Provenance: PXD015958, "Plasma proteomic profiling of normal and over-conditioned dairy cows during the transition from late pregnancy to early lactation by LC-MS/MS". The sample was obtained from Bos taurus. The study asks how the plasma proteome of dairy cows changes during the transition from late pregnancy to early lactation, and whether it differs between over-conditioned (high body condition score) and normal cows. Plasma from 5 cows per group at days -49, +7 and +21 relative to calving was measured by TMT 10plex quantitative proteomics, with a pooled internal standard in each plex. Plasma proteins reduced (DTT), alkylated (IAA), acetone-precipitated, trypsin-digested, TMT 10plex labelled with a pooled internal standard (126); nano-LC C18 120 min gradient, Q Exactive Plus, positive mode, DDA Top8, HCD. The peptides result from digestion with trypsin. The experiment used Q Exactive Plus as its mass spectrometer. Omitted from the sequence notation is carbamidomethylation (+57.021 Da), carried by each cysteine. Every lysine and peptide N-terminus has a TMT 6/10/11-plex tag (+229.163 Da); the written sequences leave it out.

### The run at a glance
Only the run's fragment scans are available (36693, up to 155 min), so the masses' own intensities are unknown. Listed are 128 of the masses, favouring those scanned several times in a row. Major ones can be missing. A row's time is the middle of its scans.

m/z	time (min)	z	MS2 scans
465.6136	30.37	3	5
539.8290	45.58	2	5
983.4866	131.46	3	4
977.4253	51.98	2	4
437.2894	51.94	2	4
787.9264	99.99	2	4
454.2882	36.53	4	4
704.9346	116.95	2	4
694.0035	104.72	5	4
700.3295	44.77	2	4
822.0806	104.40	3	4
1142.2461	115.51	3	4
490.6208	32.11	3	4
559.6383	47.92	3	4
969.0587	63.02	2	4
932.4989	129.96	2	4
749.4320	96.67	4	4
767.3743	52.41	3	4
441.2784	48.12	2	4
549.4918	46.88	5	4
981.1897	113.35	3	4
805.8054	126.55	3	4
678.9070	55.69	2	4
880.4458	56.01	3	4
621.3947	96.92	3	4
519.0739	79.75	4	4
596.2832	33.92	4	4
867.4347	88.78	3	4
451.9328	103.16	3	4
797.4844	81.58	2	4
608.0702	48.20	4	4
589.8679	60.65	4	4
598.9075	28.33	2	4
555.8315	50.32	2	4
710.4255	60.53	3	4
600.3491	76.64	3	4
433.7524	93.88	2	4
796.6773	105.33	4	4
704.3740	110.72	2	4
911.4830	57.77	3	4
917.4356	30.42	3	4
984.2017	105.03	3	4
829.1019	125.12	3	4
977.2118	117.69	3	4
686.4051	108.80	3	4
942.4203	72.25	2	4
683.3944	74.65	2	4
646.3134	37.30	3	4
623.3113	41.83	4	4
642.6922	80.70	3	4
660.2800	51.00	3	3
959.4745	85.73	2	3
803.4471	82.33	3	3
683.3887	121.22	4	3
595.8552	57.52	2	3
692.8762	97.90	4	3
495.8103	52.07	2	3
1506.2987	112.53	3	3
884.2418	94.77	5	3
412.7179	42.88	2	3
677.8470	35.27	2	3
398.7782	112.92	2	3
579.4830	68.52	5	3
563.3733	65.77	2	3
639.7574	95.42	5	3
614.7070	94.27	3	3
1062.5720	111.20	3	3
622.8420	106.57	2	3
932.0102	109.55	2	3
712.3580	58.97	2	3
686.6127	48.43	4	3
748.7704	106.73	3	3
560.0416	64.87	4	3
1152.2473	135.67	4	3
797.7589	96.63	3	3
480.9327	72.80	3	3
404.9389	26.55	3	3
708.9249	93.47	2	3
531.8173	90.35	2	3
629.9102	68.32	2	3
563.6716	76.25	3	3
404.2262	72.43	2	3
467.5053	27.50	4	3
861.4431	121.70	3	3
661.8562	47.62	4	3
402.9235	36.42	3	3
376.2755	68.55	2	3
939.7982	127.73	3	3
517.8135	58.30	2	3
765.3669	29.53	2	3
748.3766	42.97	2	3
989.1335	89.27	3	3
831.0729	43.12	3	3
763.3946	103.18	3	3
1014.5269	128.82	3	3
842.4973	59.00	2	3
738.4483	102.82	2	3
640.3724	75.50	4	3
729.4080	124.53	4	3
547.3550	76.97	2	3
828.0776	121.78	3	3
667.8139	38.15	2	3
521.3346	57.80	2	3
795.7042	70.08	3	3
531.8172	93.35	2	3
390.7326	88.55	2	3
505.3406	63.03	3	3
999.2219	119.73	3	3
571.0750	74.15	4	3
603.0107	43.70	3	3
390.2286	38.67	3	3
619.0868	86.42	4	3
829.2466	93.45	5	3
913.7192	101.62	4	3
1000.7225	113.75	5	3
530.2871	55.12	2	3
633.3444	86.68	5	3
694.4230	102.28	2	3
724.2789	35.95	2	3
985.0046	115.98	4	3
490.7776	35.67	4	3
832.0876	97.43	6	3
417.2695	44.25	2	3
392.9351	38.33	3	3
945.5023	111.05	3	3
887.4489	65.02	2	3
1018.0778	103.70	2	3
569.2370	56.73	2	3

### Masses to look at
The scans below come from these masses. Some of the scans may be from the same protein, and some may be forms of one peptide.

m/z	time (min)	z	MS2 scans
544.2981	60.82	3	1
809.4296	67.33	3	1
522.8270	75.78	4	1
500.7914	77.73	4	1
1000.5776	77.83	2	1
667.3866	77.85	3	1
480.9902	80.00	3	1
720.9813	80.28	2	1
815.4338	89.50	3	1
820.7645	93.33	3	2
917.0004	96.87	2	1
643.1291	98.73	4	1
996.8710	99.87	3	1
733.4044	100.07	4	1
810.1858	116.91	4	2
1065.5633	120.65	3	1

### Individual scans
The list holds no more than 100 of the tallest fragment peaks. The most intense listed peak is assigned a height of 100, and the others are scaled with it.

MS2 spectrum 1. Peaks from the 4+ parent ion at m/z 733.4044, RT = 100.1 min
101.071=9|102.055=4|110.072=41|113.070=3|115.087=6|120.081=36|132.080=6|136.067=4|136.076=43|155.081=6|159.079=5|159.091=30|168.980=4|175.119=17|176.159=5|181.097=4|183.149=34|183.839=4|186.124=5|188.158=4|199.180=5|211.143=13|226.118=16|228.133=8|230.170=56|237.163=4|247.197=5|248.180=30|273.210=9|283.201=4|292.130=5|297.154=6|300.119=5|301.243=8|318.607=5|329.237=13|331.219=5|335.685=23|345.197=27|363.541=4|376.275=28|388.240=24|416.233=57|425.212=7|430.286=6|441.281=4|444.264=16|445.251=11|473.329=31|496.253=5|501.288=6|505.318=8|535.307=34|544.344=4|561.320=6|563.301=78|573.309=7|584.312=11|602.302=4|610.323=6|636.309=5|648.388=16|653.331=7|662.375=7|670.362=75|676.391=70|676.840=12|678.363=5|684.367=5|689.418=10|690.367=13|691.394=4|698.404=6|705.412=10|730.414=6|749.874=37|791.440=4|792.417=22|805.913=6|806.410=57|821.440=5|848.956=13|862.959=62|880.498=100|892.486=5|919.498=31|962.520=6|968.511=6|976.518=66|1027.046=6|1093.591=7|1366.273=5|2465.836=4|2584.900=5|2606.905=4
Top hit: VDFSLSSDRDFILLNVPIPQAQAR
Probability correct: 0.99
Annotation: 175.12 y1, 445.25 y4, 573.31 y5, 670.36 y6, 335.69 y6++, 880.50 y8, 329.24 b1, 444.26 b2, 678.36 b4, 791.44 b5, 749.87 b11++, 806.41 b12++, 862.96 b13++, 919.50 b14++, 976.52 b15++, 653.33 y6-NH3, 301.24 a1, 297.15 internal-PQA, 425.21 internal-PQAQ, 496.25 internal-PQAQA, 101.07 immonium Q, 120.08 immonium F, 230.17 intact tag

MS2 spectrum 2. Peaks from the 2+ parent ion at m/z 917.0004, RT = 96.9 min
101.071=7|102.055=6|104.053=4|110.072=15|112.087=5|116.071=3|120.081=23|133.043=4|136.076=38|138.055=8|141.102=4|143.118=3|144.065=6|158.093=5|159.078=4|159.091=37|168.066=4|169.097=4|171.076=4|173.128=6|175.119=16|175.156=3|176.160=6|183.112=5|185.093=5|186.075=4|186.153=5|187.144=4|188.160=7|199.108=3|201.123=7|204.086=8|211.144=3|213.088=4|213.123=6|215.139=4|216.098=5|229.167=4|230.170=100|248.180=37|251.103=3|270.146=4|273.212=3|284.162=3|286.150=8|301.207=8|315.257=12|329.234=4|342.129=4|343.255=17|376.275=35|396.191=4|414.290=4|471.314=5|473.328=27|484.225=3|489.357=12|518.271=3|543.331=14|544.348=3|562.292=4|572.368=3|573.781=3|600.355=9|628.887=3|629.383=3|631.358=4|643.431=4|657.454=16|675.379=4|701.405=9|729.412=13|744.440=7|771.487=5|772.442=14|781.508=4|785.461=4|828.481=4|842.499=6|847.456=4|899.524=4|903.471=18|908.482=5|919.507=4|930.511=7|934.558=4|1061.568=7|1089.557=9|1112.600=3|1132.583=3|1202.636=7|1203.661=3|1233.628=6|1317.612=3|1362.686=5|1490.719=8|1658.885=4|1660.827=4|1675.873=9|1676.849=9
Top hit: LQETAMWLLSQQR
Probability correct: 0.99
Annotation: 175.12 y1, 518.27 y4, 631.36 y5, 744.44 y6, 930.51 y7, 1061.57 y8, 1132.58 y9, 1233.63 y10, 1362.69 y11, 1490.72 y12, 343.26 b1, 471.31 b2, 600.36 b3, 701.41 b4, 772.44 b5, 903.47 b6, 1089.56 b7, 1202.64 b8, 1658.89 b12, 158.09 y1-NH3, 286.15 y2-NH3, 315.26 a1, 572.37 a3, 908.48 parent-NH3++, 101.07 immonium Q, 102.06 immonium E, 104.05 immonium M, 112.09 immonium R-NH3, 159.09 immonium W, 230.17 intact tag

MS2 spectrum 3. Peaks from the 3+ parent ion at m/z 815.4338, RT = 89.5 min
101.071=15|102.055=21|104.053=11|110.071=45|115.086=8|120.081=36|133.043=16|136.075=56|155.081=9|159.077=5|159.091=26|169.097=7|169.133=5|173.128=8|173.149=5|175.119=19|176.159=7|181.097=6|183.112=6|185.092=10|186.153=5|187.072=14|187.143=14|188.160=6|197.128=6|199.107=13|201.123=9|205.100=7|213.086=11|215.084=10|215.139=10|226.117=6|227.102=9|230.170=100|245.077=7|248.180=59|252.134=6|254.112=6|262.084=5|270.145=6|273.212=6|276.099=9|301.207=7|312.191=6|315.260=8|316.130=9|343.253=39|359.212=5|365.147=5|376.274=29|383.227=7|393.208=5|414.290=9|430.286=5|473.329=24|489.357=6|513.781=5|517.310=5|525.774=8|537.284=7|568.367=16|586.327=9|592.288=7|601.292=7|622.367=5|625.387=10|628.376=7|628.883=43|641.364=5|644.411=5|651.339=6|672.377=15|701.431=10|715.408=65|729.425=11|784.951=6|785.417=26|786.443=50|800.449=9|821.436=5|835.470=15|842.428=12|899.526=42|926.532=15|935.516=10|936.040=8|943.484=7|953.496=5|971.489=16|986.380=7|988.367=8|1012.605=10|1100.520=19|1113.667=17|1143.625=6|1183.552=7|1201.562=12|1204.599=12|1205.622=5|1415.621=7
Top hit: LPQGCGEQTMTLLAPTLAASR
Probability correct: 0.99
Annotation: 175.12 y1, 517.31 y5, 715.41 y7, 786.44 y8, 899.53 y9, 1012.61 y10, 1113.67 y11, 343.25 b1, 568.37 b3, 625.39 b4, 785.42 b5, 842.43 b6, 971.49 b7, 821.44 y16-H2O++, 1183.55 b9-NH3, 315.26 a1, 943.48 a7, 252.13 internal-APT-H2O, 270.15 internal-APT, 312.19 internal-PTL, 383.23 internal-LAPT, 101.07 immonium Q, 102.06 immonium E, 104.05 immonium M, 133.04 immonium C(cam), 230.17 intact tag

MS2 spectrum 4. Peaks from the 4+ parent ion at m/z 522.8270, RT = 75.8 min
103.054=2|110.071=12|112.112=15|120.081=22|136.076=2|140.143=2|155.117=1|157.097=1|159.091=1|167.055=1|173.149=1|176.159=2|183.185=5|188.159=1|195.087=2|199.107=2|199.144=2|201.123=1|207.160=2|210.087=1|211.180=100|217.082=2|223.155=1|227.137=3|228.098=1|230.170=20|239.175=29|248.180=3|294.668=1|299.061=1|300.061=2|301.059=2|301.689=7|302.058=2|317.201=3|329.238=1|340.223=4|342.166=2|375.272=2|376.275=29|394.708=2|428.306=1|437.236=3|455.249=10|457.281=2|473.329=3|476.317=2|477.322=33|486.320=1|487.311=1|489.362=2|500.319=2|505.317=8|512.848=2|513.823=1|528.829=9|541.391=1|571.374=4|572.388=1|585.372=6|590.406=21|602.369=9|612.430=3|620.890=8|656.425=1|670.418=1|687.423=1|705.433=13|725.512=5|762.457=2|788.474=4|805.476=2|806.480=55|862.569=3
Top hit: VVIALHHGLAVFPEK
Probability correct: 0.90
Annotation: 376.28 y1, 505.32 y2, 602.37 y3, 301.69 y3++, 329.24 b1, 428.31 b2, 541.39 b3, 612.43 b4, 725.51 b5, 862.57 b6, 500.32 b7++, 528.83 b8++, 585.37 b9++, 620.89 b10++, 670.42 b11++, 487.31 y2-H2O, 110.07 immonium H, 120.08 immonium F, 230.17 intact tag

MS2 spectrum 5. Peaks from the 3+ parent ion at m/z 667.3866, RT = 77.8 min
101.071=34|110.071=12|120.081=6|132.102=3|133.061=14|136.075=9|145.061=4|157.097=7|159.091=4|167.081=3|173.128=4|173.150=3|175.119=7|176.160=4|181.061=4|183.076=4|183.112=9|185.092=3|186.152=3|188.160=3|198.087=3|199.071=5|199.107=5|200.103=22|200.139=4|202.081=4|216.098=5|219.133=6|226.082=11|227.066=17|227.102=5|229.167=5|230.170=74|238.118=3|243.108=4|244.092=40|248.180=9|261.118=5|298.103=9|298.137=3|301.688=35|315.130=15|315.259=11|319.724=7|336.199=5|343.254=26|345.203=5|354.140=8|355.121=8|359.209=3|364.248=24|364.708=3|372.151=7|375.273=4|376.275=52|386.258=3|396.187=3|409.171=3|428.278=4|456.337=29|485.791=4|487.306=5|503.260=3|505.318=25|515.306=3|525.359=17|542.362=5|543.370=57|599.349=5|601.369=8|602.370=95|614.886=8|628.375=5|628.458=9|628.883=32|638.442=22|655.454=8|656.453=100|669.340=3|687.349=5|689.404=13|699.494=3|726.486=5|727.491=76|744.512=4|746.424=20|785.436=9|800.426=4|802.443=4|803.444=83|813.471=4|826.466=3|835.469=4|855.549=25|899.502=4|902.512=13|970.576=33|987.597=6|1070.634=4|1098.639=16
Top hit: ILSLAQDQVGGSPEK
Probability correct: 0.99
Annotation: 376.28 y1, 505.32 y2, 602.37 y3, 301.69 y3++, 689.40 y4, 345.20 y4++, 746.42 y5, 803.44 y6, 902.51 y7, 343.25 b1, 456.34 b2, 543.37 b3, 656.45 b4, 727.49 b5, 855.55 b6, 970.58 b7, 1098.64 b8, 487.31 y2-H2O, 336.20 y4-H2O++, 364.71 y5-H2O++, 785.44 y6-H2O, 525.36 b3-H2O, 638.44 b4-H2O, 315.26 a1, 628.46 a4, 699.49 a5, 1070.63 a8, 145.06 internal-GS, 157.10 internal-VG, 167.08 internal-SP-H2O, 185.09 internal-SP, 199.11 internal-PE-CO, 200.10 internal-AQ, 202.08 internal-GGS, 216.10 internal-QD-CO, 227.10 internal-PE, 244.09 internal-QD, 315.13 internal-AQD, 372.15 internal-QDQ, 101.07 immonium Q, 230.17 intact tag

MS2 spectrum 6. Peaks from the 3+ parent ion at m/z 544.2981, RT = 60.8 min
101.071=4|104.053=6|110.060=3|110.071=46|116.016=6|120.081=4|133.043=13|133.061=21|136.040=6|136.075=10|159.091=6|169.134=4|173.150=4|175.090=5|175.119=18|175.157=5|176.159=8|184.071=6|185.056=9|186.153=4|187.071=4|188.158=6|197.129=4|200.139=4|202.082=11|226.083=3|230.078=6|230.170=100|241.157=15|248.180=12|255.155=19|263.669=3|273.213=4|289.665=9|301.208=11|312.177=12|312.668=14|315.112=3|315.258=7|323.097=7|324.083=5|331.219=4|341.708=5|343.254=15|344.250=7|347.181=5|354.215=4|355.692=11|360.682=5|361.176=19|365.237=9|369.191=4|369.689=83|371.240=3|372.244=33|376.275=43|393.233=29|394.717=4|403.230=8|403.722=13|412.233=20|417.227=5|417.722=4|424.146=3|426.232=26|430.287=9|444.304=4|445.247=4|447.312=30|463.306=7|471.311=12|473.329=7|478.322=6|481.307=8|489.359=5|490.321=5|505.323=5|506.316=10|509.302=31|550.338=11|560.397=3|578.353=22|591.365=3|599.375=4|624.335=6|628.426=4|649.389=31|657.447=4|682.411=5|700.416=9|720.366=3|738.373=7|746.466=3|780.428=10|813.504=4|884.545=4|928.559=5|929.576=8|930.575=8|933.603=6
Top hit: AAHN(deam)NLMAMAK
Probability correct: 0.90
Competing matches: AAHNN(deam)LMAMAK, 0.10
Annotation, taking the likeliest candidate: 376.28 y1, 447.31 y2, 578.35 y3, 649.39 y4, 780.43 y5, 301.21 b1, 372.24 b2, 509.30 b3, 255.16 b3++, 624.34 b4, 312.67 b4++, 738.37 b5, 369.69 b5++, 426.23 b6++, 430.29 y2-NH3, 720.37 b5-H2O, 360.68 b5-H2O++, 361.18 b5-NH3++, 417.23 b6-H2O++, 417.72 b6-NH3++, 273.21 a1, 344.25 a2, 481.31 a3, 202.08 internal-N(deam)N-CO, 230.08 internal-N(deam)N, 104.05 immonium M, 110.07 immonium H, 230.17 intact tag

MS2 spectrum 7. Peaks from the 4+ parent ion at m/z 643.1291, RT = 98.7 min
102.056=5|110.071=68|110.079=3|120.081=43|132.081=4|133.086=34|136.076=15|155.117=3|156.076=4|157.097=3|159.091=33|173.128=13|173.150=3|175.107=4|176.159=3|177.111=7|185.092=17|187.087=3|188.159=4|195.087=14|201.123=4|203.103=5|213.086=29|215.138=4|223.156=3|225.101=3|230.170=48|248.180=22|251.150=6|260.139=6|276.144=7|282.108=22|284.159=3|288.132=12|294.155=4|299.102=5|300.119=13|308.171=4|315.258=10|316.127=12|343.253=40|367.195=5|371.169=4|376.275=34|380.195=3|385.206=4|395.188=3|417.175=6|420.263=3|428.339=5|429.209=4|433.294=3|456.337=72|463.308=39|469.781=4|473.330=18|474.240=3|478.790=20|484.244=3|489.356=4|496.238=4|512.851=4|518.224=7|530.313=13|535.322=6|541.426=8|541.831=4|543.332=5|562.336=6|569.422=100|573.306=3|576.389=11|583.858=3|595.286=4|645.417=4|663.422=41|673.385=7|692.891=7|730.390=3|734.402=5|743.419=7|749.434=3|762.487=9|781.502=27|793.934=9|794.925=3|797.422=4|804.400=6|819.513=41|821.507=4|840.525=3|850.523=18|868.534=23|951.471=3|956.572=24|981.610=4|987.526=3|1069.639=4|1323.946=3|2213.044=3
Top hit: LLLPDSLTTWEIHGVSLSK as its M+2 isotope
Probability correct: 0.99
Annotation: 376.28 y1, 463.31 y2, 576.39 y3, 663.42 y4, 762.49 y5, 819.51 y6, 956.57 y7, 478.79 y7++, 692.89 y10++, 743.42 y11++, 793.93 y12++, 343.25 b1, 456.34 b2, 569.42 b3, 781.50 b5, 868.53 b6, 981.61 b7, 645.42 y4-H2O, 469.78 y7-H2O++, 734.40 y11-H2O++, 850.52 b6-H2O, 315.26 a1, 428.34 a2, 541.43 a3, 157.10 internal-GV, 173.13 internal-SL-CO, 175.11 internal-TT-CO, 185.09 internal-PD-CO, 195.09 internal-HG, 201.12 internal-SL, 203.10 internal-TT, 213.09 internal-PD, 215.14 internal-LT, 223.16 internal-IH-CO, 251.15 internal-IH, 260.14 internal-TW-CO, 282.11 internal-PDS-H2O, 288.13 internal-TW, 294.16 internal-HGV, 300.12 internal-PDS, 308.17 internal-IHG, 316.13 internal-WE, 380.20 internal-EIH, 417.18 internal-TWE, 429.21 internal-WEI, 518.22 internal-TTWE, 102.06 immonium E, 110.07 immonium H, 159.09 immonium W, 230.17 intact tag

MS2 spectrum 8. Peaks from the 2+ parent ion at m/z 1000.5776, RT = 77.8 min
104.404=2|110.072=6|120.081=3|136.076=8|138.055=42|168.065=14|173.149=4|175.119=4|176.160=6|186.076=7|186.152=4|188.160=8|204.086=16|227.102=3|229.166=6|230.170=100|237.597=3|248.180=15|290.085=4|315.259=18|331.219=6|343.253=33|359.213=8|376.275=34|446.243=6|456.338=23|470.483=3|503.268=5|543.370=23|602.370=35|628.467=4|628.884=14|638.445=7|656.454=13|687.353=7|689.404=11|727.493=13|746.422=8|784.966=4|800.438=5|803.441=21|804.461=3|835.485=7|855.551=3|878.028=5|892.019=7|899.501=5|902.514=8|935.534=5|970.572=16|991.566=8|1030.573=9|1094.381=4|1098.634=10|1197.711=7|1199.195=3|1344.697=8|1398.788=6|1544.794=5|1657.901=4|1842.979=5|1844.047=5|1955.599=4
Same neutral mass as scan 5, in a different charge state and at about the same time. The peaks in common include scan 5's b7, b8, y1, y3, y4, y5, y6 and y7.
Top hit: ILSLAQDQVGGSPEK
Probability correct: 0.99
Annotation: 376.28 y1, 602.37 y3, 689.40 y4, 746.42 y5, 803.44 y6, 902.51 y7, 1030.57 y8, 1344.70 y11, 1657.90 y14, 343.25 b1, 456.34 b2, 543.37 b3, 656.45 b4, 727.49 b5, 855.55 b6, 970.57 b7, 1098.63 b8, 1197.71 b9, 1398.79 b12, 638.45 b4-H2O, 315.26 a1, 991.57 parent-H2O++, 227.10 internal-PE, 230.17 intact tag

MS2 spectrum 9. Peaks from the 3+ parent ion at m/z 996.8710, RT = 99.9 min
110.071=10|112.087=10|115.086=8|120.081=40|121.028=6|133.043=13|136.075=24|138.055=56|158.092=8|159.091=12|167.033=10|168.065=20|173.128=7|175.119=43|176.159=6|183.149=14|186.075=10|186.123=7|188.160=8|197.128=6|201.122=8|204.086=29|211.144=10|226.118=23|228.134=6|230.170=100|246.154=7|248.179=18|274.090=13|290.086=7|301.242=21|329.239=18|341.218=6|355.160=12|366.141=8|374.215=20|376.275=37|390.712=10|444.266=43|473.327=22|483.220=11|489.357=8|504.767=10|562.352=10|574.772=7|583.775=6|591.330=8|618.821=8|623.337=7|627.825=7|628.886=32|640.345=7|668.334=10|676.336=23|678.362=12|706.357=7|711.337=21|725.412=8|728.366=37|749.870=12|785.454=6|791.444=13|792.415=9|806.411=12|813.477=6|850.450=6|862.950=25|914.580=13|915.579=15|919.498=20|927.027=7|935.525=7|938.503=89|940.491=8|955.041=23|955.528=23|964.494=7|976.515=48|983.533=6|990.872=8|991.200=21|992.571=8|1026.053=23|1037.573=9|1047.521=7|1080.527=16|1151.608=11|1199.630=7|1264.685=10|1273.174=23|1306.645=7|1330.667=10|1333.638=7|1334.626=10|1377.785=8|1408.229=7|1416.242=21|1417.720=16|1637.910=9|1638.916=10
Top hit: VDFSLSSDRDFILLNVPIPQEQAR
Probability correct: 0.99
Annotation: 175.12 y1, 246.15 y2, 374.22 y3, 728.37 y6, 938.50 y8, 1037.57 y9, 1151.61 y10, 1264.69 y11, 1377.79 y12, 1637.91 y14, 955.04 y16++, 1199.63 y21++, 1273.17 y22++, 1330.67 y23++, 329.24 b1, 444.27 b2, 591.33 b3, 678.36 b4, 791.44 b5, 1080.53 b8, 618.82 b9++, 676.34 b10++, 749.87 b11++, 806.41 b12++, 862.95 b13++, 919.50 b14++, 976.52 b15++, 1026.05 b16++, 158.09 y1-NH3, 711.34 y6-NH3, 1333.64 b10-H2O, 1334.63 b10-NH3, 301.24 a1, 990.87 parent-H2O+++, 991.20 parent-NH3+++, 173.13 internal-SL-CO, 183.15 internal-PI-CO, 197.13 internal-VP, 201.12 internal-SL, 211.14 internal-PI, 226.12 internal-PQ, 228.13 internal-LN, 341.22 internal-LLN, 355.16 internal-PQE, 483.22 internal-PQEQ, 112.09 immonium R-NH3, 120.08 immonium F, 230.17 intact tag, 1638.92 y14 isotope

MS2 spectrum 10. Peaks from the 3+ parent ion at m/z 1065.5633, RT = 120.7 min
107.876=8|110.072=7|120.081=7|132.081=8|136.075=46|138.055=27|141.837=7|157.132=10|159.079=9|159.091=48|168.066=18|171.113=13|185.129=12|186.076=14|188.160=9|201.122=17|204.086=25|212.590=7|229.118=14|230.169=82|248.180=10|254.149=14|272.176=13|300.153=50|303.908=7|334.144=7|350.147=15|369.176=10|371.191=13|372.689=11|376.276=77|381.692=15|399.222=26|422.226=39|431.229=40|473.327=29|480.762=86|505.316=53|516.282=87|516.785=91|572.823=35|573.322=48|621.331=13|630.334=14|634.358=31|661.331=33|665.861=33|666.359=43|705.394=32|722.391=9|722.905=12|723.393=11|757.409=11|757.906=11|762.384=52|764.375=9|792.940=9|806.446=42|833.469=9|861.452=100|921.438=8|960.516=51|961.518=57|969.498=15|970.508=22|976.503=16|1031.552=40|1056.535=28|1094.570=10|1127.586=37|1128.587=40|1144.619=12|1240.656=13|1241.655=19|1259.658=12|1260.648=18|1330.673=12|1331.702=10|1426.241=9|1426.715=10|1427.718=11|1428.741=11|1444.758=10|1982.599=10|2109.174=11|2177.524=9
Top hit: STQDTVVALDALSAYWIASHTTEEK
Probability correct: 0.90
Annotation: 376.28 y1, 505.32 y2, 634.36 y3, 661.33 b4, 762.38 b5, 861.45 b6, 960.52 b7, 1031.55 b8, 1144.62 b9, 1259.66 b10, 1241.66 b10-H2O, 300.15 internal-ALD, 371.19 internal-ALDA, 399.22 internal-VALD, 110.07 immonium H, 136.08 immonium Y, 159.09 immonium W, 230.17 intact tag, 961.52 b7 isotope

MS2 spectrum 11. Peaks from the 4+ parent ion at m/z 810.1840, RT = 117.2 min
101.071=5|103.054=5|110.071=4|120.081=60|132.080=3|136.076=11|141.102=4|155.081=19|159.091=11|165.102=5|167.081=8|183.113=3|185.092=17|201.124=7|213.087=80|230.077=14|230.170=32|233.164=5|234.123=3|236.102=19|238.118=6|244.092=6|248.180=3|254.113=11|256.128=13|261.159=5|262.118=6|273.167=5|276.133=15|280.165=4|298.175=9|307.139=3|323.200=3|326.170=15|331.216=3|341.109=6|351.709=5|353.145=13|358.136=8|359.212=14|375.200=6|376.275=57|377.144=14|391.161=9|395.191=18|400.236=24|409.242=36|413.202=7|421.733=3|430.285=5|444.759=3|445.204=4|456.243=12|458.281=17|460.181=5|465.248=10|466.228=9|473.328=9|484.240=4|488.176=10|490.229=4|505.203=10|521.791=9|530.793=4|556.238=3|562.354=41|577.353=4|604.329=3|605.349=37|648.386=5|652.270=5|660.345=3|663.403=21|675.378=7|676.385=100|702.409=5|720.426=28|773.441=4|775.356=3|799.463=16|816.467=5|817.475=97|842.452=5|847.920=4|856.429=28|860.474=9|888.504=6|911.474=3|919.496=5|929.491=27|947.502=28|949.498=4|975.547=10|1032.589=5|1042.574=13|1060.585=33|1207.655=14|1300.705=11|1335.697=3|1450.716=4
Top hit: EVFAPSSIFQDNFLIPDISAPGTWK
Probability correct: 0.99
Annotation: 376.28 y1, 562.35 y2, 663.40 y3, 720.43 y4, 817.48 y5, 409.24 y5++, 888.50 y6, 444.76 y6++, 975.55 y7, 1300.71 y10, 359.21 b1, 458.28 b2, 605.35 b3, 676.39 b4, 773.44 b5, 860.47 b6, 947.50 b7, 1060.59 b8, 1207.66 b9, 273.17 y2-NH3++, 323.20 y3-H2O++, 702.41 y4-H2O, 351.71 y4-H2O++, 799.46 y5-H2O, 400.24 y5-H2O++, 842.45 b6-H2O, 929.49 b7-H2O, 1042.57 b8-H2O, 331.22 a1, 430.29 a2, 577.35 a3, 648.39 a4, 1032.59 a8, 155.08 internal-PG, 167.08 internal-PS-H2O, 183.11 internal-SI-H2O, 185.09 internal-PS, 201.12 internal-SI, 213.09 internal-PD, 230.08 internal-DN, 233.16 internal-IF-CO, 234.12 internal-NF-CO, 238.12 internal-APS-H2O, 244.09 internal-QD, 256.13 internal-APS, 261.16 internal-IF, 262.12 internal-NF, 276.13 internal-FQ, 326.17 internal-IPD, 358.14 internal-QDN, 375.20 internal-NFL, 377.14 internal-DNF, 391.16 internal-FQD, 413.20 internal-PDIS, 484.24 internal-PDISA, 490.23 internal-DNFL, 505.20 internal-FQDN, 101.07 immonium Q, 120.08 immonium F, 159.09 immonium W, 230.17 intact tag

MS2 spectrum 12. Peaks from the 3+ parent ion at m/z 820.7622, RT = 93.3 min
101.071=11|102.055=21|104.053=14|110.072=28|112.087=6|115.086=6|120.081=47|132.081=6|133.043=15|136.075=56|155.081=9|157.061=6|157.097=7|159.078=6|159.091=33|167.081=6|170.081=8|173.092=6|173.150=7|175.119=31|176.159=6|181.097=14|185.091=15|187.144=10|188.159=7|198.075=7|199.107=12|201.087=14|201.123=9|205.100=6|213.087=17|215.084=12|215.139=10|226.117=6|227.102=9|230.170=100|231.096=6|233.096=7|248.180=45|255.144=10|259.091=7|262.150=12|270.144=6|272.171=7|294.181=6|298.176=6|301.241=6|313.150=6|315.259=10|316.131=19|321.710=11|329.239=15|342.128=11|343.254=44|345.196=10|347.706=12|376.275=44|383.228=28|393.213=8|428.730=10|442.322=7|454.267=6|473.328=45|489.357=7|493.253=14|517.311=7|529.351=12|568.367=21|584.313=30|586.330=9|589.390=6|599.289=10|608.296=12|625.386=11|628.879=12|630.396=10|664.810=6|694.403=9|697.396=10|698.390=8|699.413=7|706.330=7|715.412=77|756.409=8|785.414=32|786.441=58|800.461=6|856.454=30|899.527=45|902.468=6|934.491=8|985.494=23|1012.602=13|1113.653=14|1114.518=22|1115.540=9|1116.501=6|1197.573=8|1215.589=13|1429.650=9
Against scan 3, the neutral mass is about 15.99 Da heavier. Recurring here: scan 3's b5, y1, y5, y7, y8, y9, y10 and y11.
Top hit: LPQGCGEQTM(ox)TLLAPTLAASR
Probability correct: 0.99
Annotation: 175.12 y1, 262.15 y2, 517.31 y5, 715.41 y7, 786.44 y8, 899.53 y9, 1012.60 y10, 1113.65 y11, 343.25 b1, 568.37 b3, 625.39 b4, 785.41 b5, 697.40 y7-H2O, 698.39 y7-NH3, 315.26 a1, 270.14 internal-APT, 383.23 internal-LAPT, 454.27 internal-PTLAA, 101.07 immonium Q, 102.06 immonium E, 104.05 immonium M, 112.09 immonium R-NH3, 133.04 immonium C(cam), 230.17 intact tag

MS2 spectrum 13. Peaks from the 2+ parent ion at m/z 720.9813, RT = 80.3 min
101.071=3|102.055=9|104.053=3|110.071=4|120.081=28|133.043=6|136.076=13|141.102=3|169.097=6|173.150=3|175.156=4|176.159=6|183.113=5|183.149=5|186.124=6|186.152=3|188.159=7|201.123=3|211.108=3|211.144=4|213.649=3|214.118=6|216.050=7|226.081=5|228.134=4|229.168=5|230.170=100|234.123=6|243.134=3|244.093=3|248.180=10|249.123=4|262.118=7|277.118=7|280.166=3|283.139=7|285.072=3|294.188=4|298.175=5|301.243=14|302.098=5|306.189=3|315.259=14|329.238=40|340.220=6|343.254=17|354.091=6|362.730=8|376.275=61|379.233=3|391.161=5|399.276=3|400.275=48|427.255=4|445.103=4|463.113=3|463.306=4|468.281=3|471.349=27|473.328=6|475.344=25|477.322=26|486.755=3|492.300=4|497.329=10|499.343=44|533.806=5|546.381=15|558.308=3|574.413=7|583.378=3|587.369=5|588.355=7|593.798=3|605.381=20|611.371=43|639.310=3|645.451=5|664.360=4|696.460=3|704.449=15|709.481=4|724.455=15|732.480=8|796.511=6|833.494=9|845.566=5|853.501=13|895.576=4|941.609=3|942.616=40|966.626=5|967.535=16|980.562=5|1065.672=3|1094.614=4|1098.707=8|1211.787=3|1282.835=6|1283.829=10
Top hit: IGVPLSVAVK
Probability correct: 0.99
Annotation: 376.28 y1, 475.34 y2, 546.38 y3, 645.45 y4, 732.48 y5, 845.57 y6, 942.62 y7, 1098.71 y9, 343.25 b1, 400.28 b2, 499.34 b3, 709.48 b5, 796.51 b6, 895.58 b7, 966.63 b8, 315.26 a1, 471.35 a3, 280.17 internal-PLS-H2O, 298.18 internal-PLS, 468.28 internal-PLSVA, 230.17 intact tag

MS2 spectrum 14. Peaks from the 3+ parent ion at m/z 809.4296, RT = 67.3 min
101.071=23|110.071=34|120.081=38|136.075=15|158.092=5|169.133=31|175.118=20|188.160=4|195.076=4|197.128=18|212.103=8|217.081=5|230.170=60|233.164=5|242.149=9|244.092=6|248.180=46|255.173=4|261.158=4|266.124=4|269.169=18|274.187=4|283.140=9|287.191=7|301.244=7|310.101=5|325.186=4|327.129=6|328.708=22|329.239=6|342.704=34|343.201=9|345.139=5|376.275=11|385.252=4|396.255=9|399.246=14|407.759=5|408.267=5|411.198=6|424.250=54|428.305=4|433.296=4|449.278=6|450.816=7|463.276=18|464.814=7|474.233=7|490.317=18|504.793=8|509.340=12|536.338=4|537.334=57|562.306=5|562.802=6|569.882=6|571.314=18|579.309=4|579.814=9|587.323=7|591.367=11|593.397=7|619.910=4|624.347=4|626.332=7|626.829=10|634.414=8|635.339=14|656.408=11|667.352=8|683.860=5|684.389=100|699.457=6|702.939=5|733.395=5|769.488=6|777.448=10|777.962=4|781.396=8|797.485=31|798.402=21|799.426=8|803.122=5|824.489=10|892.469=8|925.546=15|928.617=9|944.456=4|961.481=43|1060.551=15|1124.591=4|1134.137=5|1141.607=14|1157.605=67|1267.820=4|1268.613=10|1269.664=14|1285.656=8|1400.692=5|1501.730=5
Top hit: GHLFLQTDQPVYNPGQQVR
Probability correct: 0.99
Annotation: 175.12 y1, 274.19 y2, 587.32 y5, 961.48 y8, 1060.55 y9, 1157.61 y10, 579.31 y10++, 1285.66 y11, 1400.69 y12, 1501.73 y13, 287.19 b1, 424.25 b2, 537.33 b3, 269.17 b3++, 684.39 b4, 342.70 b4++, 797.49 b5, 399.25 b5++, 925.55 b6, 463.28 b6++, 1141.61 b8, 571.31 b8++, 1269.66 b9, 635.34 b9++, 683.86 b10++, 733.40 b11++, 158.09 y1-NH3, 667.35 y6-NH3, 781.40 y7-NH3, 944.46 y8-NH3, 1268.61 y11-NH3, 504.79 b7-H2O++, 1124.59 b8-NH3, 562.31 b8-H2O++, 562.80 b8-NH3++, 626.33 b9-H2O++, 626.83 b9-NH3++, 396.26 a2, 509.34 a3, 656.41 a4, 769.49 a5, 169.13 internal-PV-CO, 197.13 internal-PV, 212.10 internal-NP, 217.08 internal-TD, 233.16 internal-LF-CO, 242.15 internal-LQ, 244.09 internal-DQ, 261.16 internal-LF, 283.14 internal-PGQ, 325.19 internal-QPV, 327.13 internal-QTD-H2O, 345.14 internal-QTD, 411.20 internal-PGQQ, 474.23 internal-PVYN, 101.07 immonium Q, 110.07 immonium H, 120.08 immonium F, 136.08 immonium Y, 230.17 intact tag

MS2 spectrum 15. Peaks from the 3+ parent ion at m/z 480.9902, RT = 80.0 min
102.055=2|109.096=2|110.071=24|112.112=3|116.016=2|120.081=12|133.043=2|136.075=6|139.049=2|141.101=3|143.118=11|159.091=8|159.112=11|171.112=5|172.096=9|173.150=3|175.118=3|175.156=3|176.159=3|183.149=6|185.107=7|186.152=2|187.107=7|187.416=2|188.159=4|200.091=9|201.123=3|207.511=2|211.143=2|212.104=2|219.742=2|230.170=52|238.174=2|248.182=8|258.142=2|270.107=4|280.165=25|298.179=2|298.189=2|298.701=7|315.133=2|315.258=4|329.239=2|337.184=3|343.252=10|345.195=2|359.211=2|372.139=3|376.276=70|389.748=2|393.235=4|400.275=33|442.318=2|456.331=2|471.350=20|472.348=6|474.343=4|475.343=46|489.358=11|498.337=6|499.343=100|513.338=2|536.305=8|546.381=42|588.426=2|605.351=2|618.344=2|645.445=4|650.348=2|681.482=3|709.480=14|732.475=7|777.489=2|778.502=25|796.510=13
Same neutral mass as scan 13, at another charge and at about the same time. The peaks in common include that scan's b3, b5, b6, y1, y2, y3, y4 and y5.
Top hit: IGVPLSVAVK
Probability correct: 0.99
Annotation: 376.28 y1, 475.34 y2, 238.17 y2++, 546.38 y3, 645.45 y4, 732.48 y5, 343.25 b1, 400.28 b2, 499.34 b3, 709.48 b5, 796.51 b6, 778.50 b6-H2O, 315.26 a1, 471.35 a3, 681.48 a5, 143.12 internal-VA-CO, 159.11 internal-SV-CO, 171.11 internal-VA, 183.15 internal-PL-CO, 187.11 internal-SV, 201.12 internal-LS, 211.14 internal-PL, 258.14 internal-SVA, 230.17 intact tag

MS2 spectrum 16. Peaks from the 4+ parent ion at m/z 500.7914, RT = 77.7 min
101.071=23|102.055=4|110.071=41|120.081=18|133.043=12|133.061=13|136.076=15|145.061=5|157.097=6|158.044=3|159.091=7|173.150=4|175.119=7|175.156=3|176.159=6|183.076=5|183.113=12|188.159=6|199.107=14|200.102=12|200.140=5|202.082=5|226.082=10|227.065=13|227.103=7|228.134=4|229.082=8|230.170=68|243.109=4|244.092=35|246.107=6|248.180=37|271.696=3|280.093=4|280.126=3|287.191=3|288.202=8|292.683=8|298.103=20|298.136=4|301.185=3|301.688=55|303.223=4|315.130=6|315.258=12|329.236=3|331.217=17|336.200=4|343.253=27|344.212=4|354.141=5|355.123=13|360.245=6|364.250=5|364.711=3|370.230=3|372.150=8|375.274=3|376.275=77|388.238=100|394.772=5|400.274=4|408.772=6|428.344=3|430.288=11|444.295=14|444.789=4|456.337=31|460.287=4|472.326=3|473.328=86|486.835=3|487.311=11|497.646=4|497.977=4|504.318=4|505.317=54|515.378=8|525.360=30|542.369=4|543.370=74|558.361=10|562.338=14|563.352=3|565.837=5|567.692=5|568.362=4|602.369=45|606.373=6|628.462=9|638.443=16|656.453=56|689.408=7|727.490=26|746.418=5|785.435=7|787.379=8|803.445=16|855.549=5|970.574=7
Same neutral mass as scan 5, at another charge and at about the same time. Recurring here: scan 5's b7, y1, y2, y3, y3++, y4, y5 and y6.
Top hit: ILSLAQDQVGGSPEK
Probability correct: 0.99
Annotation: 376.28 y1, 505.32 y2, 602.37 y3, 301.69 y3++, 689.41 y4, 746.42 y5, 803.45 y6, 343.25 b1, 456.34 b2, 543.37 b3, 656.45 b4, 727.49 b5, 855.55 b6, 970.57 b7, 487.31 y2-H2O, 292.68 y3-H2O++, 336.20 y4-H2O++, 364.71 y5-H2O++, 785.44 y6-H2O, 525.36 b3-H2O, 638.44 b4-H2O, 315.26 a1, 428.34 a2, 515.38 a3, 628.46 a4, 145.06 internal-GS, 157.10 internal-VG, 199.11 internal-PE-CO, 200.10 internal-AQ, 200.14 internal-QV-CO, 202.08 internal-GGS, 227.10 internal-PE, 228.13 internal-QV, 244.09 internal-QD, 315.13 internal-AQD, 372.15 internal-QDQ, 101.07 immonium Q, 102.06 immonium E, 230.17 intact tag

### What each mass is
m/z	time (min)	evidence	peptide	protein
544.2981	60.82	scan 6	AAHN(deam)NLMAMAK (site uncertain)	a variant or close relative of C4
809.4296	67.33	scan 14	GHLFLQTDQPVYNPGQQVR	a variant or close relative of C4
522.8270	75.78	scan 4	VVIALHHGLAVFPEK	a variant or close relative of C4
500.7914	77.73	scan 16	ILSLAQDQVGGSPEK	a variant or close relative of C4
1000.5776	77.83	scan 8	ILSLAQDQVGGSPEK	a variant or close relative of C4
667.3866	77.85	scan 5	ILSLAQDQVGGSPEK	a variant or close relative of C4
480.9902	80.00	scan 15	IGVPLSVAVK	C4
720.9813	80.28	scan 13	IGVPLSVAVK	C4
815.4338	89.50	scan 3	LPQGCGEQTMTLLAPTLAASR	a variant or close relative of C4
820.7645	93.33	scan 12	LPQGCGEQTM(ox)TLLAPTLAASR	a variant or close relative of C4
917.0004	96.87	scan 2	LQETAMWLLSQQR	a variant or close relative of C4
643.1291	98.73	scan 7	LLLPDSLTTWEIHGVSLSK as its M+2 isotope	a variant or close relative of C4
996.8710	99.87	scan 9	VDFSLSSDRDFILLNVPIPQEQAR	a variant or close relative of C4
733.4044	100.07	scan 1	VDFSLSSDRDFILLNVPIPQAQAR	C4
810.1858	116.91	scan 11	EVFAPSSIFQDNFLIPDISAPGTWK	a variant or close relative of C4
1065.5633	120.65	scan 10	STQDTVVALDALSAYWIASHTTEEK	a variant or close relative of C4

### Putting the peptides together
- Scans 1, 2, 3, 4, 5, 6, 7, 8, 9, 10, 11, 12, 13, 14, 15 and 16: 12 peptides of Complement C4 (C4, P01030) or of its close relatives.